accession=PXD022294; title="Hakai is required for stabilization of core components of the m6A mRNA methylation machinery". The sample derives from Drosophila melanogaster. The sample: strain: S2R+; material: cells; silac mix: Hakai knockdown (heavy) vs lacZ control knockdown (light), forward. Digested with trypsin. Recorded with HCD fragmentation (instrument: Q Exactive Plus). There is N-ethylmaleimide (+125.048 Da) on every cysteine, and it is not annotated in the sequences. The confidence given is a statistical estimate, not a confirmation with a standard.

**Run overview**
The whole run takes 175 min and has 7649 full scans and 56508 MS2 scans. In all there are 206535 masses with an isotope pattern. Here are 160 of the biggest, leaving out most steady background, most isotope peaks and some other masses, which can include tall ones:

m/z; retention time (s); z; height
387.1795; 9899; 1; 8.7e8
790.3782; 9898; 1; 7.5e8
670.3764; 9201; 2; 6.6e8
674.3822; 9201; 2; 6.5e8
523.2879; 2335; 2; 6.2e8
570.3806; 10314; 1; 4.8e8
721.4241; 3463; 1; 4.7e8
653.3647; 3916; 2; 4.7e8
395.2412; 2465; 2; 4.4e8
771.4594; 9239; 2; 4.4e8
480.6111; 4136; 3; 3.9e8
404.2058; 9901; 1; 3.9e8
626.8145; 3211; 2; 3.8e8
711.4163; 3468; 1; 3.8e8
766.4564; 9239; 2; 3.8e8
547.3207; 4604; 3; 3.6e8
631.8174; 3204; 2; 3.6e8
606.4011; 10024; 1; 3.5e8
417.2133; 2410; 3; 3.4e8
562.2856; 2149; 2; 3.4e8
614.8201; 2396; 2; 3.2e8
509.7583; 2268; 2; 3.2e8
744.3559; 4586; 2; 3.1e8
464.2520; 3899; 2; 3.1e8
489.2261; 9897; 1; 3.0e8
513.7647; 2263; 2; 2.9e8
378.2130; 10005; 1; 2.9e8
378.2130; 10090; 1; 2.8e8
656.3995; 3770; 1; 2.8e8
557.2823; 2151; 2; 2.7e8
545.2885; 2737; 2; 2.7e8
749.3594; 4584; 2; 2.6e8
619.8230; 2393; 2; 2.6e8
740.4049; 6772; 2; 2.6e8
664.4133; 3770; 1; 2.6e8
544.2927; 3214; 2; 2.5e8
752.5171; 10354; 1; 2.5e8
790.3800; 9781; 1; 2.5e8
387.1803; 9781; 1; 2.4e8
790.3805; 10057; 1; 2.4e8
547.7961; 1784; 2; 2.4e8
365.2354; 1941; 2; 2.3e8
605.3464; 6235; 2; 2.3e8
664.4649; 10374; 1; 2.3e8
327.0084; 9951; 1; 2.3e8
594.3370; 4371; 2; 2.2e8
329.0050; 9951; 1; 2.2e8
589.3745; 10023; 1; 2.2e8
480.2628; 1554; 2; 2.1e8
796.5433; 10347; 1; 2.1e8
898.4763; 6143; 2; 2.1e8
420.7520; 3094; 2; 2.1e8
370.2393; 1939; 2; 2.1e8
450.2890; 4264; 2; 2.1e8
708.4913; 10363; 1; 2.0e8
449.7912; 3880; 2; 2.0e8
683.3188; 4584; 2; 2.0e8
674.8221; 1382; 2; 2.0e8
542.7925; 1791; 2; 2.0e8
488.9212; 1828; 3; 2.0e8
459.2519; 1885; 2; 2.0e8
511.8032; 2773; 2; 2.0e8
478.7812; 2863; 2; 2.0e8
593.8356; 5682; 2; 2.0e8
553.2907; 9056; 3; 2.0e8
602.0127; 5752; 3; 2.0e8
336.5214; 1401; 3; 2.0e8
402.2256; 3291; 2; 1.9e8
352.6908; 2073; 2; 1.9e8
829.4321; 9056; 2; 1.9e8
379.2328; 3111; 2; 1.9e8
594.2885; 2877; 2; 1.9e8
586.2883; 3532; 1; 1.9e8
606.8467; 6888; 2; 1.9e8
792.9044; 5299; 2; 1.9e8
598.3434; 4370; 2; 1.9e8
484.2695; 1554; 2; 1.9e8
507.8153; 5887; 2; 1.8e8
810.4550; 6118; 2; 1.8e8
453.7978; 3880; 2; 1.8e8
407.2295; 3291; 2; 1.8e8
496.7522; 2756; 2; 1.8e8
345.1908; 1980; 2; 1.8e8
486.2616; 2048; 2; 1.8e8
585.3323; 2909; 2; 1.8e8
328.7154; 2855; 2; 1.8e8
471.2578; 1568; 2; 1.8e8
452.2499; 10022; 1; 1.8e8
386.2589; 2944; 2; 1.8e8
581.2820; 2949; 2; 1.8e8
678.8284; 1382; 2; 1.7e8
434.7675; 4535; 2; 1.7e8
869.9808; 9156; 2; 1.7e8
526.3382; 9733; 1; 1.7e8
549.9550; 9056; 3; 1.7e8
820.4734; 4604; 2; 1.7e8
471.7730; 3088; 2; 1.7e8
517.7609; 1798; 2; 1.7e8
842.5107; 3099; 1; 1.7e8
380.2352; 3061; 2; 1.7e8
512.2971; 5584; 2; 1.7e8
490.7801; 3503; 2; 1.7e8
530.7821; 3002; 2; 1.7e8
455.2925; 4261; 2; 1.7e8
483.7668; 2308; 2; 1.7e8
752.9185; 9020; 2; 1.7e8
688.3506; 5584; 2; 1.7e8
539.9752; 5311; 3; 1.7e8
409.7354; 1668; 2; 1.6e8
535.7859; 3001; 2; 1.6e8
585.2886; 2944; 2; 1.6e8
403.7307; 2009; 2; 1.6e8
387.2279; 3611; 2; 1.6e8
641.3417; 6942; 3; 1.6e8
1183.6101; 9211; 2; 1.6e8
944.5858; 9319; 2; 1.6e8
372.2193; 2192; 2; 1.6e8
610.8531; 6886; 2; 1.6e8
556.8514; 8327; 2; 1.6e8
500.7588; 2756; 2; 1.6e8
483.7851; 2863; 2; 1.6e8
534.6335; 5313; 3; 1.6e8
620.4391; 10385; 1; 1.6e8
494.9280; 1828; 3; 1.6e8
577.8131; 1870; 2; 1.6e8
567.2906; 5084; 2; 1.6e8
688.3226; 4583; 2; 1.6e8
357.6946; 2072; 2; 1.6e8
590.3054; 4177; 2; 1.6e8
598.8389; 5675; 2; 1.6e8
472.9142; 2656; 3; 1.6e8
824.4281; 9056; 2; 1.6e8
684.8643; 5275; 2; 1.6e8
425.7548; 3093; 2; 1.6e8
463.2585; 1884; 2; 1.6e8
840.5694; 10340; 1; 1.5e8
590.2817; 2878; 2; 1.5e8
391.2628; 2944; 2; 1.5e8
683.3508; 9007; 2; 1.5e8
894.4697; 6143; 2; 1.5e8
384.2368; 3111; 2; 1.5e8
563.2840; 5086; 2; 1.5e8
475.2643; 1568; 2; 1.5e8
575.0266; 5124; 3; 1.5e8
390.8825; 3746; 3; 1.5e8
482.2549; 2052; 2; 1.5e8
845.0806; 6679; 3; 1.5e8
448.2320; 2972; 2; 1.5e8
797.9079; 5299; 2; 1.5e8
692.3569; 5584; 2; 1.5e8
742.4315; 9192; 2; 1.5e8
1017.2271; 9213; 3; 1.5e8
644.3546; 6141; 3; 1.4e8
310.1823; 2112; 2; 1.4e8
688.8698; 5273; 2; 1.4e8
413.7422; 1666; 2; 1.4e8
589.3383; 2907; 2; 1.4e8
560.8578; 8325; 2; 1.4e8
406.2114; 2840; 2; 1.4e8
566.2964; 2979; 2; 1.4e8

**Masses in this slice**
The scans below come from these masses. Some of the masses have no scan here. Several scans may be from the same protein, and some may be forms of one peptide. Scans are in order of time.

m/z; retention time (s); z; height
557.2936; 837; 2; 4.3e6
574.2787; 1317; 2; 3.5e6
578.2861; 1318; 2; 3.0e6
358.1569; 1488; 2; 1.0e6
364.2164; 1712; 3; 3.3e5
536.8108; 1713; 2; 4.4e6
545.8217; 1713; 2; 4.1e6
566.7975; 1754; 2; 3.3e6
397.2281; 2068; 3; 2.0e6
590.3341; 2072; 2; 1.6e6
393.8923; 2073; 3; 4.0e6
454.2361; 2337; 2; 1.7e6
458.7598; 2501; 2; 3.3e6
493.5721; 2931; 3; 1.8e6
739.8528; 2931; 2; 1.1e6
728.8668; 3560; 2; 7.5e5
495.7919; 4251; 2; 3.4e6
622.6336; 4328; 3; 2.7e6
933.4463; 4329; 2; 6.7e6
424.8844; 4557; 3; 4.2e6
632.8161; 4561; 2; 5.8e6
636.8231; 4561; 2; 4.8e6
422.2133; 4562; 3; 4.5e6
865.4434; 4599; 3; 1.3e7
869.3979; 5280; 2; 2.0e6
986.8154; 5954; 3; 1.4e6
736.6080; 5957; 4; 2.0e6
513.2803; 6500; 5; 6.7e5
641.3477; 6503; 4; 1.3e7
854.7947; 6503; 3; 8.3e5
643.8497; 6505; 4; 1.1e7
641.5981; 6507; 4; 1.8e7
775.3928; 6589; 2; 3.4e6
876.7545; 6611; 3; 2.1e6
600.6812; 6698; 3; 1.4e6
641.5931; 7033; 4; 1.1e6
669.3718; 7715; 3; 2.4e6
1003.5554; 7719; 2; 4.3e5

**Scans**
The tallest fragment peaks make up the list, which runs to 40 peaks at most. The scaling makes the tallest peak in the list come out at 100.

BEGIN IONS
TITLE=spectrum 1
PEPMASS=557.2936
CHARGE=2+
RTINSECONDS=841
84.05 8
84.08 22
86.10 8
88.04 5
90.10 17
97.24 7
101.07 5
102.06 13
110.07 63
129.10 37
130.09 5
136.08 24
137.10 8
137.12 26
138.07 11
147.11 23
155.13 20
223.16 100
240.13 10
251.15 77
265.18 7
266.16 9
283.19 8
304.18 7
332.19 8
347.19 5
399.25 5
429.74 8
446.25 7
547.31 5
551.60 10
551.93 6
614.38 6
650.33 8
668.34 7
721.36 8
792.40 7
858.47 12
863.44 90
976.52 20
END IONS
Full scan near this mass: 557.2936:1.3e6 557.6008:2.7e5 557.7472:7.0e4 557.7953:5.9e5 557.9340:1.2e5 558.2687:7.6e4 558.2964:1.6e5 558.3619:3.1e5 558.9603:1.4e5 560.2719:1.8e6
Interpreted peaks:
84.05 immonium Q-NH3
86.10 immonium L/I
101.07 immonium Q
110.07 immonium H
136.08 immonium Y
137.12 y1-H2O
155.13 y1
223.16 a2
251.15 b2
265.18 y2-H2O
266.16 y2-NH3
283.19 y2
304.18 b3-H2O
446.25 y3
650.33 b7-H2O
668.34 b7
721.36 y6
792.40 y7
863.44 y8
976.52 y9
Best hit: HIAASSTYQK(+8)
Chance of being right: 99%
Source protein: Misexpression suppressor of ras 6, isoform B (MESR6, M9PI97)

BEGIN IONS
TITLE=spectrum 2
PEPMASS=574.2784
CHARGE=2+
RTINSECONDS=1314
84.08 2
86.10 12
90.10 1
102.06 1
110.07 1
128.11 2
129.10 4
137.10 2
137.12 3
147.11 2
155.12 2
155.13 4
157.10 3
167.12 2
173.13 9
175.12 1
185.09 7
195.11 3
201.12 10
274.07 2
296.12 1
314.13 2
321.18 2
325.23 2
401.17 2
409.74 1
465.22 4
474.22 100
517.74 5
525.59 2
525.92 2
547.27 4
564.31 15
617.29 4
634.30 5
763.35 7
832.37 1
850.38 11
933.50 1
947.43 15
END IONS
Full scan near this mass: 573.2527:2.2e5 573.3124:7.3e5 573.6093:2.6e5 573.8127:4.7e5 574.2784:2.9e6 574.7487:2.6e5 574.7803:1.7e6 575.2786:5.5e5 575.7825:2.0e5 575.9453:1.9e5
Interpreted peaks:
84.08 immonium K-NH3
86.10 immonium L/I
102.06 immonium E
129.10 y1-H2O
147.11 y1
157.10 int. SP-CO
173.13 a2
185.09 int. SP
201.12 b2
296.12 int. PSE-H2O
314.13 int. PSE
321.18 y3
401.17 int. SPSE
465.22 y9-H2O 2+
474.22 y9 2+
517.74 y10 2+
547.27 y5
634.30 y6
763.35 y7
832.37 y8-H2O
850.38 y8
947.43 y9
Best hit: LSPSESPESSK
Chance of being right: 99%
Source protein: Misexpression suppressor of ras 6, isoform B (MESR6, M9PI97)

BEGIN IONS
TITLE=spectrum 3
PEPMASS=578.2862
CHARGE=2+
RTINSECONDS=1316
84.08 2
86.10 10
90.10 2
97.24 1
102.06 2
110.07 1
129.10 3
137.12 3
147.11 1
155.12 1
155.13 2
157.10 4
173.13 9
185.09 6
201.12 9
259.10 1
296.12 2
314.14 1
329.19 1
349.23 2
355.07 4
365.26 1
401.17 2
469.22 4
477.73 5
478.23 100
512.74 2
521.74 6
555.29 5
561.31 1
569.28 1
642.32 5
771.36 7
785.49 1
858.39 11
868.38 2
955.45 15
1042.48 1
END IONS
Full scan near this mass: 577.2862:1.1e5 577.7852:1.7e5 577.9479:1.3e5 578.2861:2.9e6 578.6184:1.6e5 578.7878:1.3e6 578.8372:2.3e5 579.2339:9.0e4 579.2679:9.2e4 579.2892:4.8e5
Compared with scan 2, this peptide measures about 8.02 Da heavier. Recurring here: that scan's b2. Shifted by that mass: scan 2's y1 to 155.13, y3 to 329.19, y5 to 555.29, y6 to 642.32, y7 to 771.36.
Interpreted peaks:
86.10 immonium L/I
102.06 immonium E
137.12 y1-H2O
155.13 y1
157.10 int. SP-CO
173.13 a2
185.09 int. SP
201.12 b2
296.12 int. PSE-H2O
314.14 int. PSE
329.19 y3
401.17 int. SPSE
469.22 y9-H2O 2+
478.23 y9 2+
512.74 y10-H2O 2+
521.74 y10 2+
555.29 y5
569.28 p-H2O 2+
642.32 y6
771.36 y7
858.39 y8
955.45 y9
1042.48 y10
Best hit: LSPSESPESSK(+8)
Chance of being right: 99%
Source protein: Misexpression suppressor of ras 6, isoform B (MESR6, M9PI97)

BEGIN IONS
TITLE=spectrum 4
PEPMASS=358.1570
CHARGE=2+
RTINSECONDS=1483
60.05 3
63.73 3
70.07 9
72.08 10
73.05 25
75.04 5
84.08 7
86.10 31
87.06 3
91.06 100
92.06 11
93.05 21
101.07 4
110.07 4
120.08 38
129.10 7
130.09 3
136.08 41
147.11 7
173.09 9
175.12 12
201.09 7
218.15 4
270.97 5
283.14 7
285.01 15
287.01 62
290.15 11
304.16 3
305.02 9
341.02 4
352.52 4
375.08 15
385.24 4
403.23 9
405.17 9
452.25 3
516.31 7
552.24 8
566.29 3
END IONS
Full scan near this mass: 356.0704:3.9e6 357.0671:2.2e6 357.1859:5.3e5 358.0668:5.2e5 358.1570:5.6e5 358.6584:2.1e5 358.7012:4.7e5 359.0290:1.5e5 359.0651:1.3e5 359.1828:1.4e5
Interpreted peaks: none
Best hit: no confident match

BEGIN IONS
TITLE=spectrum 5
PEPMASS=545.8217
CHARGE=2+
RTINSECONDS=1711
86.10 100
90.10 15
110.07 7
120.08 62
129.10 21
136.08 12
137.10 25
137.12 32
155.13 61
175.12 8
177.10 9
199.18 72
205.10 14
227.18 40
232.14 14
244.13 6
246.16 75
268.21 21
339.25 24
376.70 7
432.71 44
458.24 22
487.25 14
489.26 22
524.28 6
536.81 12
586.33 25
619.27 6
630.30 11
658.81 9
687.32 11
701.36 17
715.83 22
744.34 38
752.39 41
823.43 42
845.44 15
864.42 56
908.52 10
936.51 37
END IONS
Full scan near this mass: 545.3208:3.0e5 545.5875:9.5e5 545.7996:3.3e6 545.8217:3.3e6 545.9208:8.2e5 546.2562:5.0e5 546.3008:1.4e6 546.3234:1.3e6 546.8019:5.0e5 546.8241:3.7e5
Interpreted peaks:
86.10 immonium L/I
137.12 y1-H2O
155.13 y1
268.21 y2
339.25 y3
376.70 b6 2+
524.28 b4
536.81 p-H2O 2+
752.39 b6
823.43 b7
908.52 a8
936.51 b8
Best hit: R(+10)QTQLDALK(+8)
Chance of being right: 99%
Source protein: Misexpression suppressor of ras 6, isoform B (MESR6, M9PI97)

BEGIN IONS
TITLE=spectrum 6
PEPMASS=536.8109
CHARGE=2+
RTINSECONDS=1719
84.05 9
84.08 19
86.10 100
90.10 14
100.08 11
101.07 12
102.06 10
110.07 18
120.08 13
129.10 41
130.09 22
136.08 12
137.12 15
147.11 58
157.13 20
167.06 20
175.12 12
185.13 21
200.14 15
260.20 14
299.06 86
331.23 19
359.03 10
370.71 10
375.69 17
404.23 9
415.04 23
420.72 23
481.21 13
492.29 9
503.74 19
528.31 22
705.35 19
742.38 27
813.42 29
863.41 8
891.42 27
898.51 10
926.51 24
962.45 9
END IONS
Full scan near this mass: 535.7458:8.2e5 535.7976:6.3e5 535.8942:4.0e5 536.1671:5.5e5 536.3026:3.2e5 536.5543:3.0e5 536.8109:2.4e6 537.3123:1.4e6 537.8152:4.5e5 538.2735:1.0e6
Interpreted peaks:
84.05 immonium Q-NH3
84.08 immonium K-NH3
86.10 immonium L/I
101.07 immonium Q
129.10 y1-H2O
130.09 y1-NH3
147.11 y1
260.20 y2
331.23 y3
742.38 b6
813.42 b7
898.51 y8-H2O
926.51 b8
Best hit: RQTQLDALK
Chance of being right: 65%
Source protein: Misexpression suppressor of ras 6, isoform B (MESR6, M9PI97), if the peptide is right

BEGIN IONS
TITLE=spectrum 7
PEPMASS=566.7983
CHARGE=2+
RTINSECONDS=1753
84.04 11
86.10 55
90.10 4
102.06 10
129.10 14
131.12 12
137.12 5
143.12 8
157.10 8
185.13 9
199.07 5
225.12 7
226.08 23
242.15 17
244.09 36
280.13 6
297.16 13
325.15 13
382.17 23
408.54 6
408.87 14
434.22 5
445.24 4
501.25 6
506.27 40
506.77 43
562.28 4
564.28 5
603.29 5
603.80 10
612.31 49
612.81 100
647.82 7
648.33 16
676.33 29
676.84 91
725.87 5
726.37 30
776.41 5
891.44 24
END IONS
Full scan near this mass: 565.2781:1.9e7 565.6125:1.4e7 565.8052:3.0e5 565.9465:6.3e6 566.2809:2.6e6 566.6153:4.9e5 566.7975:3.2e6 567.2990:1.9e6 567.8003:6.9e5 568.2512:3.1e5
Interpreted peaks:
84.04 immonium E-H2O
86.10 immonium L/I
102.06 immonium E
129.10 y1-H2O
225.12 b2-NH3
242.15 b2
434.22 y4
501.25 y9-H2O 2+
562.28 y5
776.41 y7
891.44 y8
Best hit: IQDTIQGTEK
Chance of being right: 90%
Source protein: Rho GTPase-activating protein 92B (RhoGAP92B, Q9VDS5)

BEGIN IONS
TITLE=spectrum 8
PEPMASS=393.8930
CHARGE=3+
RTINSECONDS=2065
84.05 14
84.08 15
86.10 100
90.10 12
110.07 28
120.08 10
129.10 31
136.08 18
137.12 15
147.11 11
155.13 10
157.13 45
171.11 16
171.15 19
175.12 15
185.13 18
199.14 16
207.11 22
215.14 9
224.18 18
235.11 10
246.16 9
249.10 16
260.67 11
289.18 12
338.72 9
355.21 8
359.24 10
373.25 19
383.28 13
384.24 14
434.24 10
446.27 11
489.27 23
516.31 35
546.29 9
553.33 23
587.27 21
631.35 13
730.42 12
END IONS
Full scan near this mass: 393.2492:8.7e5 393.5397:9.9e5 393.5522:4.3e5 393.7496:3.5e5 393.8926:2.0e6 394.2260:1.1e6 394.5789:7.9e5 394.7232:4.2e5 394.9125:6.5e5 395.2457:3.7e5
Interpreted peaks:
84.05 immonium Q-NH3
86.10 immonium L/I
110.07 immonium H
157.13 a2
175.12 y1
185.13 b2
246.16 y2
359.24 y3
434.24 y8 2+
446.27 y4
489.27 y9-H2O 2+
631.35 y6
730.42 y7
Best hit: ALQHVNASLAR
Chance of being right: 99%
Source protein: Rho GTPase-activating protein 92B (RhoGAP92B, Q9VDS5)

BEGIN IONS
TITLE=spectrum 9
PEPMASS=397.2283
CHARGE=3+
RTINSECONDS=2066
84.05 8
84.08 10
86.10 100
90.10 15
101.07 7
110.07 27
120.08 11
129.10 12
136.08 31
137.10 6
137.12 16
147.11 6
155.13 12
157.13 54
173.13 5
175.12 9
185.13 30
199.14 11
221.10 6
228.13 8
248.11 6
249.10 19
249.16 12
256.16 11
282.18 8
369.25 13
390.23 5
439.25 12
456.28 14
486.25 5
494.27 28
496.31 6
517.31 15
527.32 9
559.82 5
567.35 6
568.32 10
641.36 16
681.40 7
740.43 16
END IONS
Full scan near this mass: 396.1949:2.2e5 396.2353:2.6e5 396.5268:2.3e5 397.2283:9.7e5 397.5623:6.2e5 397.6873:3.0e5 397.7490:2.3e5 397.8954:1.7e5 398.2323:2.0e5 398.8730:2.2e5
Relative to scan 8, the neutral mass is about 10.01 Da heavier. Shared peaks include that scan's b2. Shifted by that mass: that scan's y2 to 256.16, y3 to 369.25, y4 to 456.28, y6 to 641.36, y7 to 740.43.
Interpreted peaks:
84.05 immonium Q-NH3
86.10 immonium L/I
101.07 immonium Q
110.07 immonium H
157.13 a2
185.13 b2
256.16 y2
369.25 y3
439.25 y8 2+
456.28 y4
494.27 b10-H2O 2+
527.32 y5
559.82 y10 2+
641.36 y6
740.43 y7
Best hit: ALQHVNASLAR(+10)
Chance of being right: 99%
Source protein: Rho GTPase-activating protein 92B (RhoGAP92B, Q9VDS5)

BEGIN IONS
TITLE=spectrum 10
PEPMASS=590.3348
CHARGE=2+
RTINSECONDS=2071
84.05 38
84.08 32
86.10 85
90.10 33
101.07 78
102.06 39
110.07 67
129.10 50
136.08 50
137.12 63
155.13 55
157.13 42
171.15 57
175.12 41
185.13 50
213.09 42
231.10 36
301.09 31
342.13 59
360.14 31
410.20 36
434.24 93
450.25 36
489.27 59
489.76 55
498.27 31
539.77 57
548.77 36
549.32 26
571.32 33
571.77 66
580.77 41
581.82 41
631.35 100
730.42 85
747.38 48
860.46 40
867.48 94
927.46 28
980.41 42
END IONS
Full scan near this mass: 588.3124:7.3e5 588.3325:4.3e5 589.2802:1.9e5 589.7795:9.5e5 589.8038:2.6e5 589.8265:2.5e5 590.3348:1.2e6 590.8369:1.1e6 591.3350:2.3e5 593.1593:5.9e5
Same neutral mass as scan 8, at another charge and at about the same time. The peaks in common include scan 8's b2, y1, y6, y7 and y8 2+.
Interpreted peaks:
84.05 immonium Q-NH3
86.10 immonium L/I
101.07 immonium Q
110.07 immonium H
157.13 a2
175.12 y1
185.13 b2
434.24 y8 2+
450.25 b4
489.27 y9-H2O 2+
489.76 y9-NH3 2+
498.27 y9 2+
549.32 b5
581.82 p-NH3 2+
631.35 y6
730.42 y7
867.48 y8
Best hit: ALQHVNASLAR
Chance of being right: 99%
Source protein: Rho GTPase-activating protein 92B (RhoGAP92B, Q9VDS5)

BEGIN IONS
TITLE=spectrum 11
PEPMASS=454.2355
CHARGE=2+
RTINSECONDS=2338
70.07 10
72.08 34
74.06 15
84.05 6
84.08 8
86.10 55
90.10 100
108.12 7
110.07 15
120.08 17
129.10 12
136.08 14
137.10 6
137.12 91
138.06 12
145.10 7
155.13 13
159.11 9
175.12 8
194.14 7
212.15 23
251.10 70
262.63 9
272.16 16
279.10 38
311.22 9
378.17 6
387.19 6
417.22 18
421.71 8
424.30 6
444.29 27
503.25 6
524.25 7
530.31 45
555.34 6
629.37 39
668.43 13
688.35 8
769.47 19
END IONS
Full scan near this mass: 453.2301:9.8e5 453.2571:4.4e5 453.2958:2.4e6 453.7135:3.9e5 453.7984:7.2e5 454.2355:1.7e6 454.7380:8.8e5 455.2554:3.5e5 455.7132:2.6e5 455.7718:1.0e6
Interpreted peaks:
72.08 immonium V
84.05 immonium Q-NH3
86.10 immonium L/I
136.08 immonium Y
175.12 y1
251.10 a2
279.10 b2
378.17 b3
417.22 y3
530.31 y4
629.37 y5
Best hit: DYVLNQR
Chance of being right: 95%
Source protein: Rho GTPase-activating protein 92B (RhoGAP92B, Q9VDS5)

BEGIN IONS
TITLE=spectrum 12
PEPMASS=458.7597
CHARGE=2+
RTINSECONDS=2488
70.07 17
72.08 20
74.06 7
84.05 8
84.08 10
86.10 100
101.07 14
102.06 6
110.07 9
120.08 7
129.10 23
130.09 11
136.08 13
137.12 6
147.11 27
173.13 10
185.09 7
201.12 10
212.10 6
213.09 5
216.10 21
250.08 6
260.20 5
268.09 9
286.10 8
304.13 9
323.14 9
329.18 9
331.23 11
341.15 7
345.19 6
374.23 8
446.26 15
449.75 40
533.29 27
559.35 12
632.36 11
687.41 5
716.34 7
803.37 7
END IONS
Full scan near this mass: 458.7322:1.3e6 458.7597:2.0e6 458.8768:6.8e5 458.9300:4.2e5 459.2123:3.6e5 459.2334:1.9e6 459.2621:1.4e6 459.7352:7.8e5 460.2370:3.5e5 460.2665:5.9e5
Interpreted peaks:
74.06 immonium T
84.05 immonium Q-NH3
84.08 immonium K-NH3
86.10 immonium L/I
101.07 a1
129.10 y1-H2O
130.09 y1-NH3
147.11 y1
212.10 b2-H2O
213.09 b2-NH3
260.20 y2
331.23 y3
341.15 b3-NH3
446.26 y4
449.75 p-H2O 2+
559.35 y5
687.41 y6
Best hit: QTQLDALK
Chance of being right: 99%
Source protein: Misexpression suppressor of ras 6, isoform B (MESR6, M9PI97)

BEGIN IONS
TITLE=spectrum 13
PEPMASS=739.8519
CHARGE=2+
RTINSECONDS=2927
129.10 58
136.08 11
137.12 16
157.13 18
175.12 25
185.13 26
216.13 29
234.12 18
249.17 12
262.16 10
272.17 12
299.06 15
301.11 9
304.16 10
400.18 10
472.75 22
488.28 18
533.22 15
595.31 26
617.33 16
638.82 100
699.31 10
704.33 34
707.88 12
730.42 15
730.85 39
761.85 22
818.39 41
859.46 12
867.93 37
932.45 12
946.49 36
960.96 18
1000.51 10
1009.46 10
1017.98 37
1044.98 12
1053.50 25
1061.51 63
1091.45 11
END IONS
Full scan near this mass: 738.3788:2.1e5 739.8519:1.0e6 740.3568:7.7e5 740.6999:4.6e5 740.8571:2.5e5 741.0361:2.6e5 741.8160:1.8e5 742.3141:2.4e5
Interpreted peaks:
157.13 int. AI-CO
175.12 y1
185.13 int. AI
216.13 int. SK
304.16 y2
400.18 b4-H2O
488.28 y4
533.22 b5
595.31 y10 2+
617.33 y5
638.82 y11 2+
730.85 p-H2O 2+
859.46 y7
946.49 y8
1061.51 y9
Best hit: SDSKDSELEAIER
Chance of being right: 99%
Source protein: Rho GTPase-activating protein 92B (RhoGAP92B, Q9VDS5)

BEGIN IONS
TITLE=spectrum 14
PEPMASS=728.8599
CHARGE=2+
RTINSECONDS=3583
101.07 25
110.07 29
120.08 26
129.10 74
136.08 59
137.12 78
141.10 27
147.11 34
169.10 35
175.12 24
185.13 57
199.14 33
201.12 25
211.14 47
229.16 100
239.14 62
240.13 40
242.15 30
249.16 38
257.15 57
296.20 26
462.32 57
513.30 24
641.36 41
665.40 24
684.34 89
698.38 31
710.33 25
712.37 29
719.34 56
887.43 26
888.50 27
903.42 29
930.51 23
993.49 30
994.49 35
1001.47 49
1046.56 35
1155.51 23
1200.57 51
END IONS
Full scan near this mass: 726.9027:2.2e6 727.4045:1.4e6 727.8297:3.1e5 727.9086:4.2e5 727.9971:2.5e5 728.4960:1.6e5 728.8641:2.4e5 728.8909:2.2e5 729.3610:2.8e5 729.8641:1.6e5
Interpreted peaks: none
Best hit: unknown

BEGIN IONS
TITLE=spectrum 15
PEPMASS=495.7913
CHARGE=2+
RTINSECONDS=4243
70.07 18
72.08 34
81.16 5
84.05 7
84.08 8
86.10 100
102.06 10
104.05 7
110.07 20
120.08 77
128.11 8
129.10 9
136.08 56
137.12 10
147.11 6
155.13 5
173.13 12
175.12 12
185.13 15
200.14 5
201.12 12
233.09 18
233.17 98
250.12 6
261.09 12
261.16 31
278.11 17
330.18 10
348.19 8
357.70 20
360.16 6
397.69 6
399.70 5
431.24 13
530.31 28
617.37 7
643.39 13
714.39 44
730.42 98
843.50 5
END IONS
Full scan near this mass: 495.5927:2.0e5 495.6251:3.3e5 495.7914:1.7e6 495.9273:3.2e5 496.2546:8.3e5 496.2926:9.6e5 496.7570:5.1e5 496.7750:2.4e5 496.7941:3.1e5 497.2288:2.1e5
Interpreted peaks:
72.08 immonium V
84.05 immonium Q-NH3
86.10 immonium L/I
120.08 immonium F
173.13 int. LS-CO
175.12 y1
201.12 int. LS
233.17 a2
261.16 b2
330.18 b3-H2O
348.19 b3
431.24 y3
530.31 y4
643.39 y5
730.42 y6
843.50 y7
Best hit: FLSIVQQR
Chance of being right: 99%
Source protein: Rho GTPase-activating protein 92B (RhoGAP92B, Q9VDS5)

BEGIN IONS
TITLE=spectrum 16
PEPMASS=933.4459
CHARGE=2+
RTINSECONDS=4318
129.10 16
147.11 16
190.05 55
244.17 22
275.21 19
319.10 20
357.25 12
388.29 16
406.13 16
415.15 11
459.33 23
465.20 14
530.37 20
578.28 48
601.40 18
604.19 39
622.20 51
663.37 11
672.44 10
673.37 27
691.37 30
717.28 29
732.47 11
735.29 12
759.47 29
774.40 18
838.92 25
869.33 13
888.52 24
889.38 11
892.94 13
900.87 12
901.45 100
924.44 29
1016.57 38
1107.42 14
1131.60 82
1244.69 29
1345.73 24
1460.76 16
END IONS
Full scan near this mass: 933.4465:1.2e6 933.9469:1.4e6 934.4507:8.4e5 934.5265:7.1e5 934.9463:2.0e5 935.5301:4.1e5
Interpreted peaks:
129.10 y1-H2O
147.11 y1
190.05 b1
275.21 y2
319.10 b2
388.29 y3
406.13 b3
459.33 y4
530.37 y5
601.40 y6
604.19 b5-H2O
622.20 b5
672.44 y7
673.37 y13 2+
717.28 b6-H2O
735.29 b6
759.47 y8
774.40 y15 2+
838.92 y16 2+
888.52 y9
901.45 p-CH4SO 2+
924.44 p-H2O 2+
1016.57 y10
1107.42 b9
1131.60 y11
1244.69 y12
1345.73 y13
1460.76 y14
Best hit: (ac)-M(ox)ESDTLDQESAAAALKK
Chance of being right: 99%
Source protein: Misexpression suppressor of ras 6, isoform B (MESR6, M9PI97)

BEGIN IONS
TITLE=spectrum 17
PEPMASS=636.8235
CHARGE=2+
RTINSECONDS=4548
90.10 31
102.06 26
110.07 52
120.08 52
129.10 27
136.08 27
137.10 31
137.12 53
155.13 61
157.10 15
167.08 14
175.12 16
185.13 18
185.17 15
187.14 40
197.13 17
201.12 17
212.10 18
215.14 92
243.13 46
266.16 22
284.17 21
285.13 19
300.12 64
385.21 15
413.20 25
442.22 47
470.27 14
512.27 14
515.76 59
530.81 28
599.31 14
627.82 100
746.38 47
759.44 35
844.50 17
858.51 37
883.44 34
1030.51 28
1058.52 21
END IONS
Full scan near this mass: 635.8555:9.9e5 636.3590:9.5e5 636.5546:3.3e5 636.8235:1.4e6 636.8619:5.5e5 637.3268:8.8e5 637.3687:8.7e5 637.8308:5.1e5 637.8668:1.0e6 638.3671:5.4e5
Interpreted peaks:
102.06 a1
110.07 immonium H
120.08 immonium F
137.12 y1-H2O
155.13 y1
215.14 a2
243.13 b2
266.16 y2-H2O
284.17 y2
285.13 int. FH
442.22 y7 2+
470.27 y4
515.76 y8 2+
599.31 y5
627.82 p-H2O 2+
746.38 y6
883.44 y7
1030.51 y8
Best hit: EIFHFESVEK(+8)
Chance of being right: 99%
Source protein: Misexpression suppressor of ras 6, isoform B (MESR6, M9PI97)

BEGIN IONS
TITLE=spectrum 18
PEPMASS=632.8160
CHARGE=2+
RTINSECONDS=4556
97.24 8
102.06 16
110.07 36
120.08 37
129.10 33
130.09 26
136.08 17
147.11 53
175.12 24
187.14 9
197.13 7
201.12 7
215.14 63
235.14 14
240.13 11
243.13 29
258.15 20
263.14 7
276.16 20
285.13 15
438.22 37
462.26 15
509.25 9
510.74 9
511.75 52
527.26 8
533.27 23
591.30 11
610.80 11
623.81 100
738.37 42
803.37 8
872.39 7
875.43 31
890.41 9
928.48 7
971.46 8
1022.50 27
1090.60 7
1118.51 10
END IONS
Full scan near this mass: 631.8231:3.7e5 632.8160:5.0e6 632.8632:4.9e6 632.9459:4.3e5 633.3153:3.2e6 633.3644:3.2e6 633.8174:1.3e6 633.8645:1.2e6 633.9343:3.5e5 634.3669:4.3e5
Against scan 17, the neutral mass is about 8.01 Da lighter. Recurring here: scan 17's b2. Shifted by that mass: scan 17's y1 to 147.11, y2 to 276.16, y4 to 462.26, y5 to 591.30, y6 to 738.37.
Interpreted peaks:
102.06 a1
110.07 immonium H
120.08 immonium F
129.10 y1-H2O
130.09 y1-NH3
147.11 y1
215.14 a2
243.13 b2
258.15 y2-H2O
276.16 y2
285.13 int. FH
438.22 y7 2+
462.26 y4
509.25 b4-H2O
511.75 y8 2+
527.26 b4
591.30 y5
623.81 p-H2O 2+
738.37 y6
803.37 b6
872.39 b7-H2O
875.43 y7
890.41 b7
971.46 b8-H2O
1022.50 y8
1118.51 b9
Best hit: EIFHFESVEK
Chance of being right: 99%
Source protein: Misexpression suppressor of ras 6, isoform B (MESR6, M9PI97)

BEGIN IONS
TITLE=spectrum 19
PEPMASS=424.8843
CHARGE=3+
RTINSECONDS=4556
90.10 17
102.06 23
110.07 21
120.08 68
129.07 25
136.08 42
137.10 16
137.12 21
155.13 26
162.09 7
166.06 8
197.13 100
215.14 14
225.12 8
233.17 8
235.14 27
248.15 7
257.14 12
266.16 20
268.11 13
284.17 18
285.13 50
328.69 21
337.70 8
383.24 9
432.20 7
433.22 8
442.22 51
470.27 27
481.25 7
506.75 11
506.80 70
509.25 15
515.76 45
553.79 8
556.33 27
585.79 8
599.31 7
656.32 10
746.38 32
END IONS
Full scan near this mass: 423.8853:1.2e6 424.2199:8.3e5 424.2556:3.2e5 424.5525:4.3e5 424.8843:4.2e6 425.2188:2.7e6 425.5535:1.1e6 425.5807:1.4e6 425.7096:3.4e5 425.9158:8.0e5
The same neutral mass as scan 17, at another charge and at about the same time. The peaks in common include scan 17's y1, y2, y4, y5, y6, y7 2+ and y8 2+.
Interpreted peaks:
102.06 a1
110.07 immonium H
120.08 immonium F
137.12 y1-H2O
155.13 y1
215.14 a2
225.12 b2-H2O
257.14 int. FH-CO
266.16 y2-H2O
284.17 y2
285.13 int. FH
383.24 y3
432.20 int. FHF
433.22 y7-H2O 2+
442.22 y7 2+
470.27 y4
506.75 y8-H2O 2+
509.25 b4-H2O
515.76 y8 2+
599.31 y5
656.32 b5-H2O
746.38 y6
Best hit: EIFHFESVEK(+8)
Chance of being right: 99%
Source protein: Misexpression suppressor of ras 6, isoform B (MESR6, M9PI97)

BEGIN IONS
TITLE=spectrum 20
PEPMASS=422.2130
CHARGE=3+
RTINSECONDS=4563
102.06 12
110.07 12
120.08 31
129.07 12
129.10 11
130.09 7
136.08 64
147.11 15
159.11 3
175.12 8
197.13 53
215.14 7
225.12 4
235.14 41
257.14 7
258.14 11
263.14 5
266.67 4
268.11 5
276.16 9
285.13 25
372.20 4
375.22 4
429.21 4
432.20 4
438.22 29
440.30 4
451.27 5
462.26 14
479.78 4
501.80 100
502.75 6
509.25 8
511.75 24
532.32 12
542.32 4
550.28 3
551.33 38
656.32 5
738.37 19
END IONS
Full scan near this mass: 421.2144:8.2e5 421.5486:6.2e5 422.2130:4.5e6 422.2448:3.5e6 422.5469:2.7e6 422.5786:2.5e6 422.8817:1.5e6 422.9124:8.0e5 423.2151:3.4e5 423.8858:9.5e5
Same neutral mass as scan 18, in a different charge state and at about the same time. Recurring here: that scan's y1, y2, y4, y6, y7 2+ and y8 2+.
Interpreted peaks:
102.06 a1
110.07 immonium H
120.08 immonium F
129.10 y1-H2O
130.09 y1-NH3
147.11 y1
215.14 a2
225.12 b2-H2O
258.14 y2-H2O
276.16 y2
375.22 y3
429.21 y7-H2O 2+
432.20 int. FHF
438.22 y7 2+
462.26 y4
502.75 y8-H2O 2+
509.25 b4-H2O
511.75 y8 2+
656.32 b5-H2O
738.37 y6
Best hit: EIFHFESVEK
Chance of being right: 99%
Source protein: Misexpression suppressor of ras 6, isoform B (MESR6, M9PI97)

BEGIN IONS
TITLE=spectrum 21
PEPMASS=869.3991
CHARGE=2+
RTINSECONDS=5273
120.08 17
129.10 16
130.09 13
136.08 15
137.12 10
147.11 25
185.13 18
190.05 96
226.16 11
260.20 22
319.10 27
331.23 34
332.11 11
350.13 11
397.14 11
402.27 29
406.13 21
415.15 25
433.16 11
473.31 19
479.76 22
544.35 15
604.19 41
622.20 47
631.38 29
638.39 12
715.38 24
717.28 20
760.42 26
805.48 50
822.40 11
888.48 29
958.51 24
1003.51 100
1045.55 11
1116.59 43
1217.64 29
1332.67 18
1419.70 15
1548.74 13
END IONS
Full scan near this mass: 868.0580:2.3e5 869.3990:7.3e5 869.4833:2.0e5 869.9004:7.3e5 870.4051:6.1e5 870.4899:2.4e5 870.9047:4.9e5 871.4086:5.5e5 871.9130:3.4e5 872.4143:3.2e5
Relative to scan 16, this peptide measures about 128.09 Da lighter. The peaks in common include that scan's b1, b2, b3, b5 and y1. Shifted by that mass: scan 16's y3 to 260.20 (y2 here), y4 to 331.23 (y3 here), y5 to 402.27 (y4 here), y6 to 473.31 (y5 here), y7 to 544.35 (y6 here).
Interpreted peaks:
129.10 y1-H2O
130.09 y1-NH3
147.11 y1
185.13 int. AL
190.05 b1
260.20 y2
319.10 b2
331.23 y3
332.11 int. ESD
402.27 y4
406.13 b3
433.16 int. ESDT
473.31 y5
544.35 y6
604.19 b5-H2O
622.20 b5
631.38 y7
717.28 b6-H2O
760.42 y8
888.48 y9
1003.51 y10
1116.59 y11
1217.64 y12
1332.67 y13
1419.70 y14
1548.74 y15
Best hit: (ac)-M(ox)ESDTLDQESAAAALK
Chance of being right: 99%
Source protein: Misexpression suppressor of ras 6, isoform B (MESR6, M9PI97)

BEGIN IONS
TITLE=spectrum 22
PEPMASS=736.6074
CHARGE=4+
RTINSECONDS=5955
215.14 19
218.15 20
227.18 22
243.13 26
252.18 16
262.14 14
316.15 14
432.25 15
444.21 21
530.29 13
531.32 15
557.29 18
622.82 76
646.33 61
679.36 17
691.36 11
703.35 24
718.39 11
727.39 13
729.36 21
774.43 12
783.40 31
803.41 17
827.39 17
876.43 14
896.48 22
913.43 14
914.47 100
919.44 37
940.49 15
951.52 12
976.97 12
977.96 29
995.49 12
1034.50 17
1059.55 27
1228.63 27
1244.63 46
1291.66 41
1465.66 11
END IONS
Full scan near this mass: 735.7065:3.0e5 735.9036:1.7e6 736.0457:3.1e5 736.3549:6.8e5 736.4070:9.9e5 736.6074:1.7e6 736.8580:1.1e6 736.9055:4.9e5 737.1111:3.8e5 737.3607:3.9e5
Interpreted peaks:
218.15 y2
316.15 b3
444.21 int. NESL
557.29 b5
646.33 y11 2+
691.36 y6
703.35 y12 2+
803.41 y14 2+
876.43 y23 3+
919.44 y24 3+
951.52 y8
1291.66 y11
Best hit: SVELQVHDADNESLNPNEFLTEKDAK isolated at M+1
Chance of being right: 85%
Source protein: Misexpression suppressor of ras 6, isoform B (MESR6, M9PI97)

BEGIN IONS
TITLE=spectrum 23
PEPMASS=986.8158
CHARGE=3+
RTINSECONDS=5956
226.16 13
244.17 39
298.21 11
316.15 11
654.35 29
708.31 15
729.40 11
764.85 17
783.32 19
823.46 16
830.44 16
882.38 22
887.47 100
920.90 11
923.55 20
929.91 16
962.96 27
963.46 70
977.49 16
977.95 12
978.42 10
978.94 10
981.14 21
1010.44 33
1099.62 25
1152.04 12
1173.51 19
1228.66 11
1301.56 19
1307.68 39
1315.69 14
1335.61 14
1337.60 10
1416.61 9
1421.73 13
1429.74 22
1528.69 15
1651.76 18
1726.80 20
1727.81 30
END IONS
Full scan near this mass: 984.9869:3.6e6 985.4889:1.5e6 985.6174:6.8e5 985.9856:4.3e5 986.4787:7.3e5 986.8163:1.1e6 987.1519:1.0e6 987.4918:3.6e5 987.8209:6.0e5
Interpreted peaks:
226.16 y2
316.15 b3
654.35 y11 2+
981.14 p-NH3 3+
1152.04 y20 2+
1307.68 y11
1337.60 b12
1421.73 y12
1651.76 b15
Best hit: SVELQVHDADNESLNPNEFLTEK(+8)DAK(+8)
Chance of being right: 60%
Source protein: Misexpression suppressor of ras 6, isoform B (MESR6, M9PI97), if the peptide is right

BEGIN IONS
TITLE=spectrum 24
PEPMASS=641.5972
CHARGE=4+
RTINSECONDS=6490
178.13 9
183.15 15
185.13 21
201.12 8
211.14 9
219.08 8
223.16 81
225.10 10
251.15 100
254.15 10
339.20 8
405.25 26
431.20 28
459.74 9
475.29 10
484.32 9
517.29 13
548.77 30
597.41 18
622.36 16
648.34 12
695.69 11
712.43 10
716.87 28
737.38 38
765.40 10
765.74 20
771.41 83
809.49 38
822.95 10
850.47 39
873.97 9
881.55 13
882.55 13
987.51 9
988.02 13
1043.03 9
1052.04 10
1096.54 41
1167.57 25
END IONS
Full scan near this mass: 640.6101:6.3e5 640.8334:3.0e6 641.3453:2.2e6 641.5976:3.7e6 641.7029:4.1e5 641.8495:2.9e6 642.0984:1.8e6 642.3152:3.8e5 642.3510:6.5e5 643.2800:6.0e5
Interpreted peaks:
183.15 int. LP-CO
211.14 int. LP
223.16 a2
225.10 int. SH
251.15 b2
339.20 int. PLQ
405.25 y7 2+
459.74 b8 2+
484.32 y4
517.29 y9 2+
597.41 y5
648.34 y11 2+
712.43 y6
716.87 y12 2+
765.40 b13 2+
771.41 y20 3+
809.49 y7
822.95 y14 2+
987.51 y17 2+
988.02 y17 2+ isotope
1043.03 y18-NH3 2+
Best hit: HLPLQNNTLVHFDSHPDLVIPR isolated at M+1
Chance of being right: 90%
Source protein: Misexpression suppressor of ras 6, isoform B (MESR6, M9PI97)

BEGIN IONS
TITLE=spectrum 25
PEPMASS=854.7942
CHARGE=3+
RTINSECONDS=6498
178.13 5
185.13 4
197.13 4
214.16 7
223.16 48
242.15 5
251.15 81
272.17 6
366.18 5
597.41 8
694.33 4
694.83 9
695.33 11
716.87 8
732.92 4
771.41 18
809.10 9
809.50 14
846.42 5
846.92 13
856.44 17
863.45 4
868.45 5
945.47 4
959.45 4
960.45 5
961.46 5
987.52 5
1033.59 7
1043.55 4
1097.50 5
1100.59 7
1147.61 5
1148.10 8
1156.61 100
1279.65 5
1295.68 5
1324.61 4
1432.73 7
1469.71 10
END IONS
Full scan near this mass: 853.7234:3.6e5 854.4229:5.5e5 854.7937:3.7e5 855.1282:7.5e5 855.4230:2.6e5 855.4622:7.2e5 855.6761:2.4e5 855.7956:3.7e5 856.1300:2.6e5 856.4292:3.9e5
Interpreted peaks:
214.16 int. LQ-CO
223.16 a2
242.15 int. LQ
251.15 b2
272.17 y2
597.41 y5
716.87 y12 2+
771.41 y20 3+
809.10 y21 3+
987.52 y17 2+
1033.59 y9
1147.61 y20-H2O 2+
1148.10 y20-NH3 2+
1156.61 y20 2+
1295.68 y11
1432.73 y12
Best hit: HLPLQNNTLVHFDSHPDLVIPR
Chance of being right: 90%
Source protein: Misexpression suppressor of ras 6, isoform B (MESR6, M9PI97)

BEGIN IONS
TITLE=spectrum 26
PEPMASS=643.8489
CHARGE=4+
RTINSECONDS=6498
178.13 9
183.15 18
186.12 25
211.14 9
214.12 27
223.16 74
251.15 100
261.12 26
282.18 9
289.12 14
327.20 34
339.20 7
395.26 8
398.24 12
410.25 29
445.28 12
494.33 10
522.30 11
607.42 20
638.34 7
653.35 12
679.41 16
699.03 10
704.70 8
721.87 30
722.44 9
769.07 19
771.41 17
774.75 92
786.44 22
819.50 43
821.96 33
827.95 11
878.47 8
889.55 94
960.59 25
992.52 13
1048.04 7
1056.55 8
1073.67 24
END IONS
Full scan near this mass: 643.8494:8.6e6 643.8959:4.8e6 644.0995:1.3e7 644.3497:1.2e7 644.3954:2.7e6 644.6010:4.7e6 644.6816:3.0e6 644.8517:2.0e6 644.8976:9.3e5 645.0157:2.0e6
Against scan 25, this peptide measures about 10.01 Da heavier. Shared peaks include scan 25's b2. Shifted by that mass, divided by the ion's charge: scan 25's y2 to 282.18, y5 to 607.42, y12 2+ to 721.87, y17 2+ to 992.52, y20 3+ to 774.75.
Interpreted peaks:
183.15 int. LP-CO
211.14 int. LP
223.16 a2
251.15 b2
282.18 y2
339.20 int. PLQ
395.26 y3
410.25 y7 2+
494.33 y4
522.30 y9 2+
607.42 y5
653.35 y11 2+
704.70 y18 3+
721.87 y12 2+
722.44 y6
771.41 y13 2+
774.75 y20 3+
819.50 y7
827.95 y14 2+
878.47 y15 2+
992.52 y17 2+
1048.04 y18-NH3 2+
1056.55 y18 2+
Best hit: HLPLQNNTLVHFDSHPDLVIPR(+10)
Chance of being right: 99%
Source protein: Misexpression suppressor of ras 6, isoform B (MESR6, M9PI97)

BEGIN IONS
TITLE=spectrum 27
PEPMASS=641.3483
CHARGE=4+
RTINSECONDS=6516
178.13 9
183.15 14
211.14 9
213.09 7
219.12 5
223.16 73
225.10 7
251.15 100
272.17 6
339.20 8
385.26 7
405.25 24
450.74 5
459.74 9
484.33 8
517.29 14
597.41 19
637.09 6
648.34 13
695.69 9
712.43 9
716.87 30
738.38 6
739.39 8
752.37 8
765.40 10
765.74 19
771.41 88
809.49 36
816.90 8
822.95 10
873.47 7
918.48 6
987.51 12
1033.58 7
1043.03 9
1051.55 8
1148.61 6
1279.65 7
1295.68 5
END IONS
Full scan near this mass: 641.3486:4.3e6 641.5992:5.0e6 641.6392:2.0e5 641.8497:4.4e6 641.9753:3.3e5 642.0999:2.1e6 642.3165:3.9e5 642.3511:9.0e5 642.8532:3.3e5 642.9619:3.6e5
The same neutral mass as scan 25, at another charge and at about the same time. The peaks in common include scan 25's b2, y2, y5, y9, y11, y12 2+, y17 2+ and y20 3+.
Interpreted peaks:
183.15 int. LP-CO
211.14 int. LP
213.09 int. PD
223.16 a2
225.10 int. SH
251.15 b2
272.17 y2
339.20 int. PLQ
385.26 y3
405.25 y7 2+
450.74 b8-H2O 2+
459.74 b8 2+
484.33 y4
517.29 y9 2+
597.41 y5
637.09 p-NH3 4+
648.34 y11 2+
712.43 y6
716.87 y12 2+
765.40 b13 2+
771.41 y20 3+
809.49 y7
822.95 y14 2+
873.47 y15 2+
918.48 b8
987.51 y17 2+
1033.58 y9
1043.03 y18-NH3 2+
1051.55 y18 2+
1148.61 y10
1295.68 y11
Best hit: HLPLQNNTLVHFDSHPDLVIPR
Chance of being right: 99%
Source protein: Misexpression suppressor of ras 6, isoform B (MESR6, M9PI97)

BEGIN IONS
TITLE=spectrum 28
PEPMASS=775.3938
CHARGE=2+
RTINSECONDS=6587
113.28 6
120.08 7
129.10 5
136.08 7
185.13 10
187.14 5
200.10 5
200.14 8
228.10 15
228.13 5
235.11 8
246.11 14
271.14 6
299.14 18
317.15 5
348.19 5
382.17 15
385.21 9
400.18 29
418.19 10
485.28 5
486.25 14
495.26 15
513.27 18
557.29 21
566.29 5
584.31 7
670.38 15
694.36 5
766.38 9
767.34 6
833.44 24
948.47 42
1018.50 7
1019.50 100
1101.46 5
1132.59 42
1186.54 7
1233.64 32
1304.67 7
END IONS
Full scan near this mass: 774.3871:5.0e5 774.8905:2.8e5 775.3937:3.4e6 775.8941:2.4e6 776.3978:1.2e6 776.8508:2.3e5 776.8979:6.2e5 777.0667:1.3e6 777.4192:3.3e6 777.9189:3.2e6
Interpreted peaks:
136.08 immonium Y
185.13 y1
228.10 b3-H2O
246.11 b3
299.14 b4-H2O
317.15 b4
348.19 int. YLA
385.21 y3
400.18 b5-H2O
418.19 b5
486.25 y4
513.27 b6-H2O
557.29 y5
584.31 b7-H2O
670.38 y6
694.36 y13-H2O 2+
766.38 p-H2O 2+
833.44 y7
948.47 y8
1019.50 y9
1132.59 y10
1233.64 y11
1304.67 y12
Best hit: SGTATIADYLATAER(+10)
Chance of being right: 99%
Source protein: Misexpression suppressor of ras 6, isoform B (MESR6, M9PI97)

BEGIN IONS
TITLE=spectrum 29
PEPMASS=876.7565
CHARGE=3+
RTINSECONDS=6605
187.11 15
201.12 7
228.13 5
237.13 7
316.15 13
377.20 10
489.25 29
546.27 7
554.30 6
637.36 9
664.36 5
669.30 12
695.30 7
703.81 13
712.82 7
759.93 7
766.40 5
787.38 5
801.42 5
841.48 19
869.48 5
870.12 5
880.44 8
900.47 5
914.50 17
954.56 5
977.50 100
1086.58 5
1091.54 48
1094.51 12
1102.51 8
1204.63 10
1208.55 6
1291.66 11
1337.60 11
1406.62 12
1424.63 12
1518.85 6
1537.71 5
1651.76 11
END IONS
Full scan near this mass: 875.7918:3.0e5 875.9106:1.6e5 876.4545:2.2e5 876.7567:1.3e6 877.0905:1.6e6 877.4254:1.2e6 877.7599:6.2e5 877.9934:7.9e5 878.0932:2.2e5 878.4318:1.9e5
Interpreted peaks:
187.11 b2
201.12 int. SL
228.13 int. QV
237.13 y4-NH3 2+
316.15 b3
377.20 y3
489.25 y8 2+
546.27 y9 2+
637.36 y5
669.30 b12 2+
703.81 b13-H2O 2+
712.82 b13 2+
766.40 y6
880.44 y7
977.50 y8
1091.54 y9
1094.51 b10
1204.63 y10
1208.55 b11
1291.66 y11
1337.60 b12
1406.62 b13-H2O
1424.63 b13
1537.71 b14
1651.76 b15
Best hit: SVELQVHDADNESLNPNEFLTEK
Chance of being right: 99%
Source protein: Misexpression suppressor of ras 6, isoform B (MESR6, M9PI97)

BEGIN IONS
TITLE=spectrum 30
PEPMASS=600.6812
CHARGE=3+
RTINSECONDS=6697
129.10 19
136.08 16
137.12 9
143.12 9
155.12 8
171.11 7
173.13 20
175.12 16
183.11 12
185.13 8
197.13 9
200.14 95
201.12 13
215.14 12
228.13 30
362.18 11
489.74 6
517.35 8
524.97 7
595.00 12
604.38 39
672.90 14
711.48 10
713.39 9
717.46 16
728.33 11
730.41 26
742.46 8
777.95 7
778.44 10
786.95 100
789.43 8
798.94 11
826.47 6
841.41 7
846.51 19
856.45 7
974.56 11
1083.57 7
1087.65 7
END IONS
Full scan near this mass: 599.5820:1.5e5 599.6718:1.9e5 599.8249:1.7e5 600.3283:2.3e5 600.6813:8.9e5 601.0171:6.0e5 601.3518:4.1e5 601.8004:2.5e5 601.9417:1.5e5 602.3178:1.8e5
Interpreted peaks:
173.13 int. IS-CO
175.12 y1
183.11 int. IS-H2O
197.13 int. TL-H2O
200.14 a2
201.12 int. IS
215.14 int. TL
228.13 b2
517.35 y4
524.97 y13 3+
595.00 p-NH3 3+
604.38 y5
672.90 y11 2+
713.39 b6
717.46 y6
730.41 y12 2+
777.95 y13-H2O 2+
778.44 y13-NH3 2+
786.95 y13 2+
826.47 b7
846.51 y7
974.56 y8
1083.57 b9
1087.65 y9
Best hit: NILDKEIQEISTLKR
Chance of being right: 99%
Source protein: Rho GTPase-activating protein 92B (RhoGAP92B, Q9VDS5)

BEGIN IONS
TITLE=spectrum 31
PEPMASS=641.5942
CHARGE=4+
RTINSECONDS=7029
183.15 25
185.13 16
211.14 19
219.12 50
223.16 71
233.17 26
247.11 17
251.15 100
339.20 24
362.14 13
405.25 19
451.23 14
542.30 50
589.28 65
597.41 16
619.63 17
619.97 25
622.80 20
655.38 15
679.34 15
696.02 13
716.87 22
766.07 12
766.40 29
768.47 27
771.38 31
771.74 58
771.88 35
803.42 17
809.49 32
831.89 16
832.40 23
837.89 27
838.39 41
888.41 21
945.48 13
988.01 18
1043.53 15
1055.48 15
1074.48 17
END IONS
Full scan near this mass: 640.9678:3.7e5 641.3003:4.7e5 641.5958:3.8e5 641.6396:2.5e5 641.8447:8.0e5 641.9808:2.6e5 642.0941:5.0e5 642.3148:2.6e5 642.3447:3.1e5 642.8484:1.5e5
Interpreted peaks:
223.16 a2
251.15 b2
339.20 int. PLQ
405.25 y7 2+
451.23 b8-H2O 2+
597.41 y5
716.87 y12 2+
766.40 y13 2+
771.74 y20 3+
809.49 y7
988.01 y17 2+
1043.53 y18-NH3 2+
Best hit: HLPLQNN(deam)TLVHFDSHPDLVIPR
Chance of being right: 30%
Not ruled out: HLPLQN(deam)NTLVHFDSHPDLVIPR (prob. 25%); HLPLQ(deam)NNTLVHFDSHPDLVIPR (prob. 5%)
Source protein: Misexpression suppressor of ras 6, isoform B (MESR6, M9PI97), if the peptide is right

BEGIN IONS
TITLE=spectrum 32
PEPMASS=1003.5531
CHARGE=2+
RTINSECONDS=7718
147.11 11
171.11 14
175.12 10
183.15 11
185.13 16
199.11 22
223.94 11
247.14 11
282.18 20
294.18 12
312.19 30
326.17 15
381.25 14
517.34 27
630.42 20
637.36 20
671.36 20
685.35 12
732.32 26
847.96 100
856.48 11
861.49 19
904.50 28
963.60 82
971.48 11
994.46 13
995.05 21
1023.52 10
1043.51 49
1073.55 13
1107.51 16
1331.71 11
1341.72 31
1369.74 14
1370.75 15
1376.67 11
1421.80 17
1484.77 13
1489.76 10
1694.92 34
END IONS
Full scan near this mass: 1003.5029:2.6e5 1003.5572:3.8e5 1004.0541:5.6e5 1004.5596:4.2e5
Interpreted peaks:
147.11 y1
171.11 a2
199.11 b2
294.18 b3-H2O
312.19 b3
326.17 int. PLD
517.34 y5
630.42 y6
637.36 b6
732.32 int. PLDYQD
847.96 y15 2+
904.50 y16 2+
963.60 y9
1043.51 b9
1369.74 y12
1370.75 y12 isotope
1376.67 b12
1484.77 y13
1489.76 b13
1694.92 y15
Best hit: TPLPLDYQDPHVIGSILK
Chance of being right: 90%
Source protein: Rho GTPase-activating protein 92B (RhoGAP92B, Q9VDS5)

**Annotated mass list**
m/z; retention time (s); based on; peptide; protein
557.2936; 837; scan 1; HIAASSTYQK(+8); MESR6
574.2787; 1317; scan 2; LSPSESPESSK; MESR6
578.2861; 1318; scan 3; LSPSESPESSK(+8); MESR6
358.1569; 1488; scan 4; unlabelled; -
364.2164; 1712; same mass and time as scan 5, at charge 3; R(+10)QTQLDALK(+8); MESR6
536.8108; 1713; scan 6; RQTQLDALK (uncertain); MESR6, if the peptide is right
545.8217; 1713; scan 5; R(+10)QTQLDALK(+8); MESR6
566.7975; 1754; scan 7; IQDTIQGTEK; RhoGAP92B
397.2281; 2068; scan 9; ALQHVNASLAR(+10); RhoGAP92B
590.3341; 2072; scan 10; ALQHVNASLAR; RhoGAP92B
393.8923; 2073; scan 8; ALQHVNASLAR; RhoGAP92B
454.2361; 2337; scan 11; DYVLNQR; RhoGAP92B
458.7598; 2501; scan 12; QTQLDALK; MESR6
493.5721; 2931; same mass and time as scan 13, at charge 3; SDSKDSELEAIER; RhoGAP92B
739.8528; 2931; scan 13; SDSKDSELEAIER; RhoGAP92B
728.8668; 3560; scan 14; unlabelled; -
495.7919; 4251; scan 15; FLSIVQQR; RhoGAP92B
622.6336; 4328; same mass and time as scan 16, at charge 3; (ac)-M(ox)ESDTLDQESAAAALKK; MESR6
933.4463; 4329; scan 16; (ac)-M(ox)ESDTLDQESAAAALKK; MESR6
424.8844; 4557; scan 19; EIFHFESVEK(+8); MESR6
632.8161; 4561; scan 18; EIFHFESVEK; MESR6
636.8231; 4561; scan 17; EIFHFESVEK(+8); MESR6
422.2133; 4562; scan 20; EIFHFESVEK; MESR6
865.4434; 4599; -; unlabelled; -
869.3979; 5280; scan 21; (ac)-M(ox)ESDTLDQESAAAALK; MESR6
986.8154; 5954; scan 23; SVELQVHDADNESLNPNEFLTEK(+8)DAK(+8) (uncertain); MESR6, if the peptide is right
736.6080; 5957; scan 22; SVELQVHDADNESLNPNEFLTEKDAK isolated at M+1; MESR6
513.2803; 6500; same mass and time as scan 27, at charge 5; HLPLQNNTLVHFDSHPDLVIPR; MESR6
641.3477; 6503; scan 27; HLPLQNNTLVHFDSHPDLVIPR; MESR6
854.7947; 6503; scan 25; HLPLQNNTLVHFDSHPDLVIPR; MESR6
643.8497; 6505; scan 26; HLPLQNNTLVHFDSHPDLVIPR(+10); MESR6
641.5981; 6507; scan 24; HLPLQNNTLVHFDSHPDLVIPR isolated at M+1; MESR6
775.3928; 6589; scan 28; SGTATIADYLATAER(+10); MESR6
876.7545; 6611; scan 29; SVELQVHDADNESLNPNEFLTEK; MESR6
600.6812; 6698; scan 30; NILDKEIQEISTLKR; RhoGAP92B
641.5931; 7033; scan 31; HLPLQNN(deam)TLVHFDSHPDLVIPR (only a guess); MESR6, if the peptide is right
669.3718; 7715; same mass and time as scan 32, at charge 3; TPLPLDYQDPHVIGSILK; RhoGAP92B
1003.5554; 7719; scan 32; TPLPLDYQDPHVIGSILK; RhoGAP92B

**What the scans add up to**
- Scans 1, 2, 3, 5, 12, 16, 17, 18, 19, 20, 21, 22, 24, 25, 26, 27, 28 and 29: 11 peptides of Misexpression suppressor of ras 6, isoform B (MESR6, M9PI97). These scans cover residues 1-28, 120-151, 243-268, 300-309 and 313-336 of its 484 residues. Scans 6, 23 and 31 may belong here too.
- Scans 7, 8, 9, 10, 11, 13, 15, 30 and 32: 7 peptides of Rho GTPase-activating protein 92B (RhoGAP92B, Q9VDS5). These scans cover residues 21-33, 130-144, 214-220, 226-246, 309-326 and 382-389 of its 740 residues.